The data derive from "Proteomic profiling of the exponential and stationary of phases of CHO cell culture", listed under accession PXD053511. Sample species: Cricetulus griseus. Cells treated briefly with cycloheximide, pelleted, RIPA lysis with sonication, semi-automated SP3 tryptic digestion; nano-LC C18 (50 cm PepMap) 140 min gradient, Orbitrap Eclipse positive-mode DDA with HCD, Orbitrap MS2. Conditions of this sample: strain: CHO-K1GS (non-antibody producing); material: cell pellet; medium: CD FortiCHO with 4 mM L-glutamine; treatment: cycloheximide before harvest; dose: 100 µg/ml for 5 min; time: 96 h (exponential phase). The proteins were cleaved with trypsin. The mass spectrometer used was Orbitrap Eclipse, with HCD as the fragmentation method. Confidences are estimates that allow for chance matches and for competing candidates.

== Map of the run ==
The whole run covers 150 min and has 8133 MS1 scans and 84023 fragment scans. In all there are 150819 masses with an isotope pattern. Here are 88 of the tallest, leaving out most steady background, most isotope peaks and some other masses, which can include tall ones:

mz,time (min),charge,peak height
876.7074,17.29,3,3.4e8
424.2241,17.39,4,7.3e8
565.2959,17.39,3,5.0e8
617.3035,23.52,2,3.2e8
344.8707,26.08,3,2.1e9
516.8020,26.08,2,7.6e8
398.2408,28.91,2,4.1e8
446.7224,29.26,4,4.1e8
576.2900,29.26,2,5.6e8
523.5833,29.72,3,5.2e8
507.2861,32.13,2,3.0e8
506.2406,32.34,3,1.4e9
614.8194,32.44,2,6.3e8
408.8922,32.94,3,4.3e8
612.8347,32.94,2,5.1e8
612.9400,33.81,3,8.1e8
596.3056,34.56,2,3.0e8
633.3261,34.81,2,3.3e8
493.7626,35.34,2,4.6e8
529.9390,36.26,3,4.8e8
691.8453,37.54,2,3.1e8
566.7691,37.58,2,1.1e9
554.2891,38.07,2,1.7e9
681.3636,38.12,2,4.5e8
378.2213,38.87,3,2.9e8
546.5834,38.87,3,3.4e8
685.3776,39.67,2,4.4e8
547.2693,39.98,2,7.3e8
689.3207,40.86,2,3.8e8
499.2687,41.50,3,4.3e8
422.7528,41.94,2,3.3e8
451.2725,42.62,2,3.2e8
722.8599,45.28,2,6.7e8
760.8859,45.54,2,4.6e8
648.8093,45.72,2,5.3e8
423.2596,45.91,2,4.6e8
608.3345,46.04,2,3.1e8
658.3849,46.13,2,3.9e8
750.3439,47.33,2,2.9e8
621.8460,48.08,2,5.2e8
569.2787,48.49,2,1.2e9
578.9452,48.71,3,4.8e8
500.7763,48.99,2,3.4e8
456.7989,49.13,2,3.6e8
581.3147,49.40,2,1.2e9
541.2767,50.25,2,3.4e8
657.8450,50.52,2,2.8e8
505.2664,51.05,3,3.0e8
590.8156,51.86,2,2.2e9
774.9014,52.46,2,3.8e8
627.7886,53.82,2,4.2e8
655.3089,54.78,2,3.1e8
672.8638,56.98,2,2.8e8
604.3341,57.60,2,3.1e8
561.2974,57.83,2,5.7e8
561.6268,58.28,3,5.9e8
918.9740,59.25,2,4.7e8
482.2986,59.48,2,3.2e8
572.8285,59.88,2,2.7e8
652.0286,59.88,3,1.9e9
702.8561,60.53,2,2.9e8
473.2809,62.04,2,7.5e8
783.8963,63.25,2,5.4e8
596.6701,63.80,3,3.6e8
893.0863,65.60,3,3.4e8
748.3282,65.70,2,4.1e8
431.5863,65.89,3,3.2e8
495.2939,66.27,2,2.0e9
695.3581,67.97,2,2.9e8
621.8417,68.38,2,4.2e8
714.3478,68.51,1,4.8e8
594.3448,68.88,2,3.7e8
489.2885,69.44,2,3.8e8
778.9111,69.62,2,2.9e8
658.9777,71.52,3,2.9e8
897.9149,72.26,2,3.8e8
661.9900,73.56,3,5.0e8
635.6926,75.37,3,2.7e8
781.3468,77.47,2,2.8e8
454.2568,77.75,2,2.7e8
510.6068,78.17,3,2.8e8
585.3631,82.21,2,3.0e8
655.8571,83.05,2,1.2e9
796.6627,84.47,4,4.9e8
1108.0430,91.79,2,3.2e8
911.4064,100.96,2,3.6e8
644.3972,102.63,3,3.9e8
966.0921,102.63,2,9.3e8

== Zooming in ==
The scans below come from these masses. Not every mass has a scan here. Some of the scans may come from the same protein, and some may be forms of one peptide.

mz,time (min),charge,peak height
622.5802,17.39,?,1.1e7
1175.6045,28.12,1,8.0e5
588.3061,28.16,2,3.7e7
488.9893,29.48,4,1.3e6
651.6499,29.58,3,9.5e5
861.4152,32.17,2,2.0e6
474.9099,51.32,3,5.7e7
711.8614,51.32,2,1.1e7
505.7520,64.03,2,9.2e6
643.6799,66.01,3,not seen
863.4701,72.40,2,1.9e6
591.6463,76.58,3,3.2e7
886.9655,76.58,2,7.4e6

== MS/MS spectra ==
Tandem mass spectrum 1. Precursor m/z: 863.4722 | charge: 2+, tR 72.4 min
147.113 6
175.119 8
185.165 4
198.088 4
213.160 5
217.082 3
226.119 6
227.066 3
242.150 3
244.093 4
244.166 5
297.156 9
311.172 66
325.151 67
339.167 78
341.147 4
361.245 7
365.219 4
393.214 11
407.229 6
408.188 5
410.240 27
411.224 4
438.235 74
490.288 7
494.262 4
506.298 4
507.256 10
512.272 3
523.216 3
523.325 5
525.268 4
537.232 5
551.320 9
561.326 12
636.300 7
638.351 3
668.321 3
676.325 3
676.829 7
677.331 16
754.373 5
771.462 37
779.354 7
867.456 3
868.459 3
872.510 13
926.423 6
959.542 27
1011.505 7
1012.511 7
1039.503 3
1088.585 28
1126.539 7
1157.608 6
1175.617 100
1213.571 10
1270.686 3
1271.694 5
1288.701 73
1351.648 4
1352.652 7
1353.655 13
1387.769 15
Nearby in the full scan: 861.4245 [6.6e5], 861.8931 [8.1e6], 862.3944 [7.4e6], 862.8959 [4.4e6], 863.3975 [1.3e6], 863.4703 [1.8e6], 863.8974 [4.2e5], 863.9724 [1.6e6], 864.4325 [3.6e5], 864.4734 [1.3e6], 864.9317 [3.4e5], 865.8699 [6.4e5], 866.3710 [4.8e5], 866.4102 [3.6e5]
Possible sequences:
  ID(-h2o)GAVISESTPIAETIK, probability 85%
Peak assignments:
| m/z | ion |
|---|---|
| 1175.617 | y11 |
| 339.167 | b4 |
| 438.235 | b5 |
| 1288.701 | y12 |
| 325.151 | int D(-h2o)GAV |
| 311.172 | a4 |
| 771.462 | y7 |
| 1088.585 | y10 |
| 410.240 | a5 |
| 959.542 | y9 |
| 1387.769 | y13 |
| 872.510 | y8 |
| 561.326 | y5 |
| 551.320 | b6 |
| 361.245 | y3 |
| 490.288 | y4 |
| 1157.608 | y11-H2O |
| 147.113 | y1 |
| 213.160 | int VI |
| 523.325 | a6 |
| 1271.694 | y12-H2O iso1 |
| 411.224 | int PIAE |
| 185.165 | int VI-CO |
| 512.272 | int PIAET |
| 1270.686 | y12-H2O |
| 217.082 | int SE |
| 638.351 | b7 |

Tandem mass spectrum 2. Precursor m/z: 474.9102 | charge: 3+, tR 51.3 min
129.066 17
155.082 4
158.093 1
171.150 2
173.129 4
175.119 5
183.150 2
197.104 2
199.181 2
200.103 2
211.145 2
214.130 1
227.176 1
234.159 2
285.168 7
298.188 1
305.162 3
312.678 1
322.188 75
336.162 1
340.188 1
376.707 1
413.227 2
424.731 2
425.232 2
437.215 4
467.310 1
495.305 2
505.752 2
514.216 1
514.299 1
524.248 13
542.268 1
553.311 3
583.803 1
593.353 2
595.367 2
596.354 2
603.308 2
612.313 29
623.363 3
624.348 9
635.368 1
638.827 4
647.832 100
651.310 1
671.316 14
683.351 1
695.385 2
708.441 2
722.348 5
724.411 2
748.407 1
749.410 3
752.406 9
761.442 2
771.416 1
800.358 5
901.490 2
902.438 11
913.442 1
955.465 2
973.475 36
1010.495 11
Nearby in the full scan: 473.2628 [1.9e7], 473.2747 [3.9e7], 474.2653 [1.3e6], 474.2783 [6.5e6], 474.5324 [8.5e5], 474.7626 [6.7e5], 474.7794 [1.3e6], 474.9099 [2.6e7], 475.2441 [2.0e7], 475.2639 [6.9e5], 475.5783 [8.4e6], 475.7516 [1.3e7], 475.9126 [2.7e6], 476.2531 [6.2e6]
Possible sequences:
  GAAGRPLEFSDFR, probability 99%
Peak assignments:
| m/z | ion |
|---|---|
| 647.832 | y11 2+ |
| 322.188 | y2 |
| 612.313 | y10 2+ |
| 129.066 | b2 |
| 671.316 | y5 |
| 524.248 | y4 |
| 1010.495 | y8 |
| 752.406 | b8 |
| 285.168 | int AGR |
| 175.119 | y1 |
| 800.358 | y6 |
| 638.827 | y11-H2O 2+ |
| 437.215 | y3 |
| 305.162 | y2-NH3 |
| 623.363 | b7 |
| 603.308 | y10-H2O 2+ |
| 505.752 | y8 2+ |
| 413.227 | b5 |
| 724.411 | a8 |
| 183.150 | int PL-CO |
| 200.103 | b3 |
| 211.145 | int PL |
| 595.367 | a7 |
| 340.188 | int PLE |
| 336.162 | y5 2+ |
| 214.130 | int GR |
| 376.707 | b8 2+ |
| 158.093 | y1-NH3 |
| 913.442 | y7 |
| 542.268 | b11-H2O 2+ |
| 683.351 | y12 2+ |
| 583.803 | y9 2+ |

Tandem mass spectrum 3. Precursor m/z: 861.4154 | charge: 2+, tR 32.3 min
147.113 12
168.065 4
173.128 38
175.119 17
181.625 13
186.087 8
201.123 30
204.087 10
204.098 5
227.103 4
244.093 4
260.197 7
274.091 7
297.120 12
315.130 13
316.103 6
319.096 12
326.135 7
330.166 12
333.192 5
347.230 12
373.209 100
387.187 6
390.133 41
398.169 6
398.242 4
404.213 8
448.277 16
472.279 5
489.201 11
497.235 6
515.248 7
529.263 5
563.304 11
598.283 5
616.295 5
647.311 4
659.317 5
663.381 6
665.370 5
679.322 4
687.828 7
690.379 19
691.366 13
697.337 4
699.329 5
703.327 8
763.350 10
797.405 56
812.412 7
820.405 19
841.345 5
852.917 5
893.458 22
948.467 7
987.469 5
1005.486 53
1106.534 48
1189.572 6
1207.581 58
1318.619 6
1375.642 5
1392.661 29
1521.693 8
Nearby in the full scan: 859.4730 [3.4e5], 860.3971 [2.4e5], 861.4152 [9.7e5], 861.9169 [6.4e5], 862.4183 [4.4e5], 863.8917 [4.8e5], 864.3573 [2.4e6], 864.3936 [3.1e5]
Possible sequences:
  SLEGQTTGQEQDTSLK, probability 99%
Peak assignments:
| m/z | ion |
|---|---|
| 1207.581 | y11 |
| 1005.486 | y9 |
| 1106.534 | y10 |
| 173.128 | a2 |
| 201.123 | b2 |
| 1392.661 | y13 |
| 820.405 | y7 |
| 448.277 | y4 |
| 315.130 | int EGQ |
| 691.366 | y6 |
| 347.230 | y3 |
| 297.120 | int EGQ-H2O |
| 147.113 | y1 |
| 330.166 | b3 |
| 563.304 | y5 |
| 1521.693 | y14 |
| 186.087 | int GQ |
| 948.467 | y8 |
| 515.248 | b5 |
| 260.197 | y2 |
| 687.828 | y13-H2O 2+ |
| 1318.619 | y12-NH3 |
| 387.187 | b4 |
| 497.235 | b5-H2O |
| 1189.572 | y11-H2O |
| 987.469 | y9-H2O |
| 699.329 | b7-H2O |
| 598.283 | b6-H2O |
| 659.317 | y12-H2O 2+ |
| 1375.642 | y13-NH3 |
| 616.295 | b6 |
| 244.093 | int QD |

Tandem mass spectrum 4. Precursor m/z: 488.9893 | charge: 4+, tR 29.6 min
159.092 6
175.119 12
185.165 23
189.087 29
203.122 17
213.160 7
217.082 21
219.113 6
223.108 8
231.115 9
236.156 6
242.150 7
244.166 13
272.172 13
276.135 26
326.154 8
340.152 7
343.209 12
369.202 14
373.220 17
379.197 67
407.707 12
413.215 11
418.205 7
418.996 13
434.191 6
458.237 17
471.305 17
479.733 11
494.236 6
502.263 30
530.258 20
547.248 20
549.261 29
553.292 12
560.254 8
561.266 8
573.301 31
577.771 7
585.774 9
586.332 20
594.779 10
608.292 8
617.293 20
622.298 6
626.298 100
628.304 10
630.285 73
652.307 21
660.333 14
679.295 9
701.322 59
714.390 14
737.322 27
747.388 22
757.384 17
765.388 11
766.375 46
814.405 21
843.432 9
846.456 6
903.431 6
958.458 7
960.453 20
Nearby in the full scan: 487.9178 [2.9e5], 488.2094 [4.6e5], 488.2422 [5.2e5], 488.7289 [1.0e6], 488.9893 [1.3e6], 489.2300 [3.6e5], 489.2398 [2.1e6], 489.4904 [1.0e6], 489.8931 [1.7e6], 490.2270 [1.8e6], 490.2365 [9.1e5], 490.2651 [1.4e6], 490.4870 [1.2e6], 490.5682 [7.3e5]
Possible sequences:
  ASLHQDLETDEQDARPK, probability 99%
Peak assignments:
| m/z | ion |
|---|---|
| 652.307 | b6 |
| 586.332 | y5 |
| 547.248 | b10-NH3 2+ |
| 530.258 | y9 2+ |
| 471.305 | y4 |
| 714.390 | y6 |
| 244.166 | y2 |
| 479.733 | y8 2+ |
| 765.388 | b7 |
| 413.215 | y7-H2O 2+ |
| 594.779 | y10 2+ |
| 843.432 | y7 |
| 585.774 | y10-H2O 2+ |
| 561.266 | y14 3+ |
| 958.458 | y8 |
| 236.156 | y4 2+ |
Likely co-fragmented peptide: DTPGHGSGWAETPR, 3+, precursor 489.89. Ions: y1 175.119, b2 217.082, y2 272.172, y3 373.220, y4 502.263, y5 573.301, y8 903.431, y9 960.453

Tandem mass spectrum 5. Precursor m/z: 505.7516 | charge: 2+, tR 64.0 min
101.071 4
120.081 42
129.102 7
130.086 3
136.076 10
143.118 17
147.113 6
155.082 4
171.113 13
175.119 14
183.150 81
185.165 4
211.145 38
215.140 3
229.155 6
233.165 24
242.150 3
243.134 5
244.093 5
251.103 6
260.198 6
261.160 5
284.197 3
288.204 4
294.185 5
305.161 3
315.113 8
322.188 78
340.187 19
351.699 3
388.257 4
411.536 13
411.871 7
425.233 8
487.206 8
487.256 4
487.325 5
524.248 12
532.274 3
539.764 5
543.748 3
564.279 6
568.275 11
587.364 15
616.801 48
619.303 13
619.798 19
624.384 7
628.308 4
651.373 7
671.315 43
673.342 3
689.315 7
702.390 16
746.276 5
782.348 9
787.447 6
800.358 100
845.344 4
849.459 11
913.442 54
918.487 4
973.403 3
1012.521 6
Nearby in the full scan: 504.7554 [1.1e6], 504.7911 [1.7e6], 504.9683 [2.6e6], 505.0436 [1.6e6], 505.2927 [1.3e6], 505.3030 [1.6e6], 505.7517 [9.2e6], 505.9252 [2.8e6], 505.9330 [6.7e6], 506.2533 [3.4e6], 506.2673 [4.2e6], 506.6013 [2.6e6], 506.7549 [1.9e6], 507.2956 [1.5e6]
Against scan 2, this peptide measures about 412.22 Da lighter. Recurring here: scan 2's y1, y2, y4, y5, y6 and y7. Shifted by that mass: that scan's b7 to 211.145 (b2 here), b8 to 340.187 (b3 here).
Possible sequences:
  PLEFSDFR, probability 99%
Peak assignments:
| m/z | ion |
|---|---|
| 800.358 | y6 |
| 183.150 | a2 |
| 322.188 | y2 |
| 913.442 | y7 |
| 671.315 | y5 |
| 120.081 | Imm-F |
| 211.145 | b2 |
| 340.187 | b3 |
| 175.119 | y1 |
| 524.248 | y4 |
| 782.348 | y6-H2O |
| 689.315 | b6 |
| 243.134 | int LE |
| 487.256 | b4 |
| 305.161 | y2-NH3 |
| 215.140 | int LE-CO |

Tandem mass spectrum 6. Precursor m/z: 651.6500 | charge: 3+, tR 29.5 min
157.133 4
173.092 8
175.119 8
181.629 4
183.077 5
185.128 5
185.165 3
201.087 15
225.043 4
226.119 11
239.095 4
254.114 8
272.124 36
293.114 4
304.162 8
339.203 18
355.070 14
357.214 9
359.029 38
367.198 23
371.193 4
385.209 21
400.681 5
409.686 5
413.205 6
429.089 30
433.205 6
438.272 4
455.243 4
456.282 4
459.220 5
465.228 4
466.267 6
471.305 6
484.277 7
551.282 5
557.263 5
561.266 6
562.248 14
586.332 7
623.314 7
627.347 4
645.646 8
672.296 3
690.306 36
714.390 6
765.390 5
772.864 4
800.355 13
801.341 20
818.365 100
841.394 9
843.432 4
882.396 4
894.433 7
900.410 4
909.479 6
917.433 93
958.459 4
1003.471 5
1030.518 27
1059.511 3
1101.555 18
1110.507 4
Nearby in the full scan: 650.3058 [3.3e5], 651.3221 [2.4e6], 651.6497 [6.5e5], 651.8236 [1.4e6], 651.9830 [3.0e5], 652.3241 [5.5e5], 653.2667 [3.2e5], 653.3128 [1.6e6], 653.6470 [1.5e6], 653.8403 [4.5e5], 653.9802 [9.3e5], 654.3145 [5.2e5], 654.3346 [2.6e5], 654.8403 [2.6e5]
Same neutral mass as scan 4, in a different charge state and at about the same time. Recurring here: that scan's b7, y4, y5, y6, y7, y8 and y14 3+.
Possible sequences:
  ASLHQDLETDEQDARPK, probability 90%
Peak assignments:
| m/z | ion |
|---|---|
| 841.394 | y14 2+ |
| 645.646 | parent-H2O 3+ |
| 894.433 | b8 |
| 586.332 | y5 |
| 561.266 | y14 3+ |
| 471.305 | y4 |
| 714.390 | y6 |
| 765.390 | b7 |
| 958.459 | y8 |
| 1110.507 | b10 |
| 772.864 | y13 2+ |
| 843.432 | y7 |
| 1059.511 | y9 |
Likely co-fragmented peptide: EAALVQQEEER, 2+, precursor 651.32. Ions: y1 175.119, b2 201.087, b3 272.124, y2 304.162, b4 385.209, y3 433.205, b5 484.277, y4 562.248, y5 690.306, y6 818.365, y7 917.433, y8 1030.518, y9 1101.555

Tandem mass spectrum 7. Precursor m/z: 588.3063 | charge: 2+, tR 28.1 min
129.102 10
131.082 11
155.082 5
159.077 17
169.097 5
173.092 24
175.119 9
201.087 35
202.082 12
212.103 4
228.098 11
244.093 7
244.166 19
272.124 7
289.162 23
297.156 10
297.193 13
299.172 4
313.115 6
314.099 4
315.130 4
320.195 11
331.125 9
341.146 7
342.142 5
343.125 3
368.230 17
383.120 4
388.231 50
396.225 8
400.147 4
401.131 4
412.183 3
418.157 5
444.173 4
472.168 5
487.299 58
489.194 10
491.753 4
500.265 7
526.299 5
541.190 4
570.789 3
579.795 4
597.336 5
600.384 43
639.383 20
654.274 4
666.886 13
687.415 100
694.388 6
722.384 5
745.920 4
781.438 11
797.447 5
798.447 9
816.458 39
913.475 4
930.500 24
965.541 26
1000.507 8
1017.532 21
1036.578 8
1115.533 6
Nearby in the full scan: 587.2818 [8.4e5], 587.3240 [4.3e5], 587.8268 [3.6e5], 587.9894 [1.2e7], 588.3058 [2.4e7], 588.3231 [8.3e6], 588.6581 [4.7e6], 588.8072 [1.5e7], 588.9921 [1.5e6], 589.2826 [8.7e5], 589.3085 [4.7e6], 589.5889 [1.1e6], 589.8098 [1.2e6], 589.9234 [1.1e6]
Possible sequences:
  ASSNESLVVNR, probability 99%
Peak assignments:
| m/z | ion |
|---|---|
| 687.415 | y6 |
| 487.299 | y4 |
| 388.231 | y3 |
| 600.384 | y5 |
| 816.458 | y7 |
| 930.500 | y8 |
| 289.162 | y2 |
| 1017.532 | y9 |
| 159.077 | b2 |
| 202.082 | int SN |
| 131.082 | a2 |
| 228.098 | b3-H2O |
| 489.194 | b5 |
| 798.447 | y7-H2O |
| 175.119 | y1 |
| 331.125 | int SNE |
| 1000.507 | y9-NH3 |
| 500.265 | y9-H2O 2+ |
| 244.093 | int NE |
| 313.115 | int SNE-H2O |
| 418.157 | int SSNE |
| 472.168 | b5-NH3 |
| 342.142 | b4-H2O |
| 579.795 | parent-NH3 2+ |
| 913.475 | y8-NH3 |
| 343.125 | b4-NH3 |
Likely co-fragmented peptide: AEASAPAKAPASAPAQVPK, 3+, precursor 587.99. Ions: b2 201.087, y2 244.166, b3 272.124, y6 639.383, y8 797.447, y10 965.541, y11 1036.578

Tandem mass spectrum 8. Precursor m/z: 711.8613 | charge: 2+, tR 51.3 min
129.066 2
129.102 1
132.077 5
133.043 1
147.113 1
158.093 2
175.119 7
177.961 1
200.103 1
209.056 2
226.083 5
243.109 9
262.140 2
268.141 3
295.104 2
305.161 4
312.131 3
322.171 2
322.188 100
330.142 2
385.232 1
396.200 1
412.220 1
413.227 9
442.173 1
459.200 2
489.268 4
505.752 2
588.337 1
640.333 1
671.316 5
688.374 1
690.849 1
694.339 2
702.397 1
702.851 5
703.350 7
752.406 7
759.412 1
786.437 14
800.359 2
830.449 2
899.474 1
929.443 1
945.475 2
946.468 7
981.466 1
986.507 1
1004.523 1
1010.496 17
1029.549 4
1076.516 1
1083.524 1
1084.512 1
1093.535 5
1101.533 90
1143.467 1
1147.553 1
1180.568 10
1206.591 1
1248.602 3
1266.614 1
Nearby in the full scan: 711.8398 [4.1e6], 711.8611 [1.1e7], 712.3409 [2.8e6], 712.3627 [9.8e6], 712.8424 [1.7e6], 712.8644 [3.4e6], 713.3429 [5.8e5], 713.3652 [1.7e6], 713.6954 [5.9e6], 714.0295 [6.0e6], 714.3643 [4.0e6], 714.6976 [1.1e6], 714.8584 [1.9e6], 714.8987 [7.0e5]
The same neutral mass as scan 2, in a different charge state and at about the same time. Recurring here: that scan's b5, b8, y1, y2, y5, y6, y8 and y8 2+.
Possible sequences:
  GAAGRPLEFSDFR, probability 99%
Peak assignments:
| m/z | ion |
|---|---|
| 322.188 | y2 |
| 1101.533 | b11 |
| 1010.496 | y8 |
| 413.227 | b5 |
| 175.119 | y1 |
| 703.350 | parent-NH3 2+ |
| 752.406 | b8 |
| 671.316 | y5 |
| 702.851 | parent-H2O 2+ |
| 305.161 | y2-NH3 |
| 1248.602 | b12 |
| 505.752 | y8 2+ |
| 800.359 | y6 |
| 129.066 | b2 |
| 158.093 | y1-NH3 |
| 396.200 | b5-NH3 |
| 1083.524 | b11-H2O |
| 1206.591 | y10-NH3 |
| 200.103 | b3 |
| 899.474 | b9 |
| 1084.512 | b11-NH3 |
| 986.507 | b10 |
| 385.232 | a5 |
Likely co-fragmented peptide: NQSFC(cam)PTVNLDK, 2+, precursor 711.84. Ions: y1 147.113, b2 243.109, y2 262.140, b3 330.142, y4 489.268, y5 588.337, y7 786.437, y8 946.468, y9 1093.535, y10 1180.568

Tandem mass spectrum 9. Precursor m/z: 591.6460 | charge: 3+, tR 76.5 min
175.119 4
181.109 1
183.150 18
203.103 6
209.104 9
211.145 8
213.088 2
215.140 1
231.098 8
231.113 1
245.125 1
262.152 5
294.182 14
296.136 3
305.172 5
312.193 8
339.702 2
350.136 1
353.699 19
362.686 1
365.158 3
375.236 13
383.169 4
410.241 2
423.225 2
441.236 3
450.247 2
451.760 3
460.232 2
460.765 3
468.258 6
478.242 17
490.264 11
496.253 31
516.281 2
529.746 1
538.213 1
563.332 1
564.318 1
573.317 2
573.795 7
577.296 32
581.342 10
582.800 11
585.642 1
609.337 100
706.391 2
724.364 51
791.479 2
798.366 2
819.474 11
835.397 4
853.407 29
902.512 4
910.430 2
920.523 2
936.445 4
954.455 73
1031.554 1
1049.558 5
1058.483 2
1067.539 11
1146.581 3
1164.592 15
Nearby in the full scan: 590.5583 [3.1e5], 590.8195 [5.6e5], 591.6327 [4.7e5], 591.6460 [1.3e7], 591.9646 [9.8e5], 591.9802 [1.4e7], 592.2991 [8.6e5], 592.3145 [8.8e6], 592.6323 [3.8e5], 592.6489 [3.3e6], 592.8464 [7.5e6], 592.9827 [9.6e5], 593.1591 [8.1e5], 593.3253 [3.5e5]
Possible sequences:
  HASSILPITEFSDISR, probability 99%
Peak assignments:
| m/z | ion |
|---|---|
| 609.337 | b6 |
| 954.455 | y8 |
| 724.364 | y6 |
| 577.296 | y5 |
| 496.253 | b5 |
| 853.407 | y7 |
| 353.699 | b7 2+ |
| 183.150 | int LP-CO |
| 478.242 | b5-H2O |
| 1164.592 | y10 |
| 294.182 | int PIT-H2O |
| 375.236 | y3 |
| 819.474 | b8 |
| 582.800 | y10 2+ |
| 490.264 | y4 |
| 1067.539 | y9 |
| 581.342 | a6 |
| 209.104 | b2 |
| 211.145 | int LP |
| 312.193 | int PIT |
| 231.098 | int TE |
| 573.795 | y10-H2O 2+ |
| 468.258 | a5 |
| 203.103 | int TE-CO |
| 262.152 | y2 |
| 305.172 | b6 2+ |
| 1049.558 | b10 |
| 383.169 | b4 |
| 902.512 | b9-H2O |
| 936.445 | y8-H2O |
| 835.397 | y7-H2O |
| 175.119 | y1 |
| 451.760 | b9-H2O 2+ |
| 1146.581 | y10-H2O |
| 460.765 | b9 2+ |
| 365.158 | b4-H2O |
| 296.136 | b3 |
| 441.236 | int PITE |
| 516.281 | b10-H2O 2+ |
| 791.479 | a8 |
| 410.241 | b8 2+ |
| 706.391 | b7 |
| 213.088 | int TE-H2O |
| 920.523 | b9 |
| 181.109 | a2 |
| 585.642 | parent-H2O 3+ |
| 1031.554 | b10-H2O |
| 362.686 | y6 2+ |
| 245.125 | y2-NH3 |
| 215.140 | int IT |
| 350.136 | int FSD |

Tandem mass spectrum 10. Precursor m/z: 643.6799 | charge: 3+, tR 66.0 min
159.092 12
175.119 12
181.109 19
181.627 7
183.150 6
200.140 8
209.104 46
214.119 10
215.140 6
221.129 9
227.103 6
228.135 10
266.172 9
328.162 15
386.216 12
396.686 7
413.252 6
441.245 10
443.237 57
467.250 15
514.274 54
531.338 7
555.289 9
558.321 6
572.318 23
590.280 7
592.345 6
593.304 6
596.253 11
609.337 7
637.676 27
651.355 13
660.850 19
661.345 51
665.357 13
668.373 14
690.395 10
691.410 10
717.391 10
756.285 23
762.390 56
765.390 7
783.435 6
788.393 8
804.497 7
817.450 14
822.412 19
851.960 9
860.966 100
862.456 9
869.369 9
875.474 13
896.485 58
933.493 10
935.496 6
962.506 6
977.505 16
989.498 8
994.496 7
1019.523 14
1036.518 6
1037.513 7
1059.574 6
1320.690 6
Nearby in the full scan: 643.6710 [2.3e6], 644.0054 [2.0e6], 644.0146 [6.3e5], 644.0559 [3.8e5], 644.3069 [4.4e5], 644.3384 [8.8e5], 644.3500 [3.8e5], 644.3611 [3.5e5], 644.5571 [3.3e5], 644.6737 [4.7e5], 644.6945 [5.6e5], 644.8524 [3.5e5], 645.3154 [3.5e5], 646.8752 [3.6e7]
Compared with scan 9, this peptide measures about 156.10 Da heavier. The peaks in common include that scan's b2, b6 and y1. Moved by the same mass, divided by the ion's charge: scan 9's y3 to 531.338 (y4 here), y10 to 1320.690 (y11 here), y10 2+ to 660.850 (y11 2+ here).
Possible sequences:
  HASSILPITEFSDISRR, probability 90%
Peak assignments:
| m/z | ion |
|---|---|
| 860.966 | y15 2+ |
| 896.485 | y16 2+ |
| 209.104 | b2 |
| 637.676 | parent-H2O 3+ |
| 181.109 | a2 |
| 660.850 | y11 2+ |
| 817.450 | y14 2+ |
| 175.119 | y1 |
| 717.391 | y12 2+ |
| 862.456 | y7-H2O |
| 851.960 | y15-H2O 2+ |
| 266.172 | y4 2+ |
| 609.337 | b6 |
| 531.338 | y4 |
| 1320.690 | y11 |

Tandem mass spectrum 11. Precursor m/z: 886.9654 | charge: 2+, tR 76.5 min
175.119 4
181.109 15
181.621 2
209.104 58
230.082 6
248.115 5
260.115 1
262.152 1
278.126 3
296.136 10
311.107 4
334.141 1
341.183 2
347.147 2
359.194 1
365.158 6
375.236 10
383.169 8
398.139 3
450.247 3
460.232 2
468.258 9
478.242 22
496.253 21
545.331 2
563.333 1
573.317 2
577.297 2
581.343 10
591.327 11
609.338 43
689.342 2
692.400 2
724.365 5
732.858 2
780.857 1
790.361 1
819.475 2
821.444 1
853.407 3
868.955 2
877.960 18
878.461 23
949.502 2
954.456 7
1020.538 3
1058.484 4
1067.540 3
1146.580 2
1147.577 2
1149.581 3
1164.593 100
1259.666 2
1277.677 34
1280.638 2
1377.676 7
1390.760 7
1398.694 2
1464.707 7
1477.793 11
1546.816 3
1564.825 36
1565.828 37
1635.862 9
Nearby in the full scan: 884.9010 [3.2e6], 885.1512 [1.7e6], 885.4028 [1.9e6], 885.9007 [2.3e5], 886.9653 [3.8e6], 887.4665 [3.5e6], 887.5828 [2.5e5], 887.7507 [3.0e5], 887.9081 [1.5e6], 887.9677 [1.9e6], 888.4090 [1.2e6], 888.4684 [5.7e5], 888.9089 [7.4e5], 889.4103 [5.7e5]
Same neutral mass as scan 9, at another charge and at about the same time. Recurring here: scan 9's y2, y3, y5, y6, y7, y8, y9 and y10.
Possible sequences:
  HASSILPITEFSDISR, probability 99%
Peak assignments:
| m/z | ion |
|---|---|
| 1164.593 | y10 |
| 209.104 | b2 |
| 609.338 | b6 |
| 1565.828 | y14 iso1 |
| 1564.825 | y14 |
| 1277.677 | y11 |
| 878.461 | parent-H2O 2+ iso1 |
| 478.242 | b5-H2O |
| 496.253 | b5 |
| 877.960 | parent-H2O 2+ |
| 181.109 | a2 |
| 591.327 | b6-H2O |
| 1477.793 | y13 |
| 581.343 | a6 |
| 375.236 | y3 |
| 296.136 | b3 |
| 468.258 | a5 |
| 1635.862 | y15 |
| 383.169 | b4 |
| 1390.760 | y12 |
| 954.456 | y8 |
| 365.158 | b4-H2O |
| 724.365 | y6 |
| 175.119 | y1 |
| 1546.816 | y14-H2O |
| 853.407 | y7 |
| 278.126 | b3-H2O |
| 1067.540 | y9 |
| 819.475 | b8 |
| 1147.577 | y10-H2O iso1 |
| 1146.580 | y10-H2O |
| 1398.694 | b13 |
| 577.297 | y5 |
| 1259.666 | y11-H2O |
| 359.194 | int ASSI |
| 262.152 | y2 |
Likely co-fragmented peptide: YM(ox)SPMEAQEFGILDK, 2+, precursor 887.91. Ions: b2 311.107, b3 398.139, y5 545.331, y6 692.400, y7 821.444, y8 949.502, y9 1020.538, y10 1149.581, y12 1377.676, y13 1464.707

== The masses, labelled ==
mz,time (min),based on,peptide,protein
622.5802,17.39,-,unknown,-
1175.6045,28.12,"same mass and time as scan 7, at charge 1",ASSNESLVVNR,"Lamina-associated polypeptide 2, isoforms beta/delta/epsilon/gamma (A0A061ILB0)"
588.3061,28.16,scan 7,ASSNESLVVNR,"Lamina-associated polypeptide 2, isoforms beta/delta/epsilon/gamma (A0A061ILB0)"
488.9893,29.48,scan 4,ASLHQDLETDEQDARPK,Lcor
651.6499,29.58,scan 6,ASLHQDLETDEQDARPK,Lcor
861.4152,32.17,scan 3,SLEGQTTGQEQDTSLK,Lcor
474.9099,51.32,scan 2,GAAGRPLEFSDFR,"Lamina-associated polypeptide 2, isoforms beta/delta/epsilon/gamma (A0A061ILB0)"
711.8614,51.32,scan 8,GAAGRPLEFSDFR,"Lamina-associated polypeptide 2, isoforms beta/delta/epsilon/gamma (A0A061ILB0)"
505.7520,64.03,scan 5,PLEFSDFR,"Lamina-associated polypeptide 2, isoforms beta/delta/epsilon/gamma (A0A061ILB0)"
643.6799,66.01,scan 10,HASSILPITEFSDISRR,"Lamina-associated polypeptide 2, isoforms beta/delta/epsilon/gamma (A0A061ILB0)"
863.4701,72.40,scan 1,ID(-h2o)GAVISESTPIAETIK,"Lamina-associated polypeptide 2, isoforms beta/delta/epsilon/gamma (A0A061ILB0)"
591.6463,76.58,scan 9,HASSILPITEFSDISR,"Lamina-associated polypeptide 2, isoforms beta/delta/epsilon/gamma (A0A061ILB0)"
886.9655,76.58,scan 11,HASSILPITEFSDISR,"Lamina-associated polypeptide 2, isoforms beta/delta/epsilon/gamma (A0A061ILB0)"

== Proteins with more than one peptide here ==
- Scans 1, 2, 5, 7, 8, 9, 10 and 11: 6 peptides of Lamina-associated polypeptide 2, isoforms beta/delta/epsilon/gamma (H671_1g3499, A0A061ILB0). These scans cover residues 782-809, 816-832 and 881-893 of its 965 residues.
- Scans 3, 4 and 6: 2 peptides of Ligand-dependent corepressor isoform X1 (Lcor, A0A9J7JJT2). These scans cover residues 450-465 and 537-553 of its 1728 residues.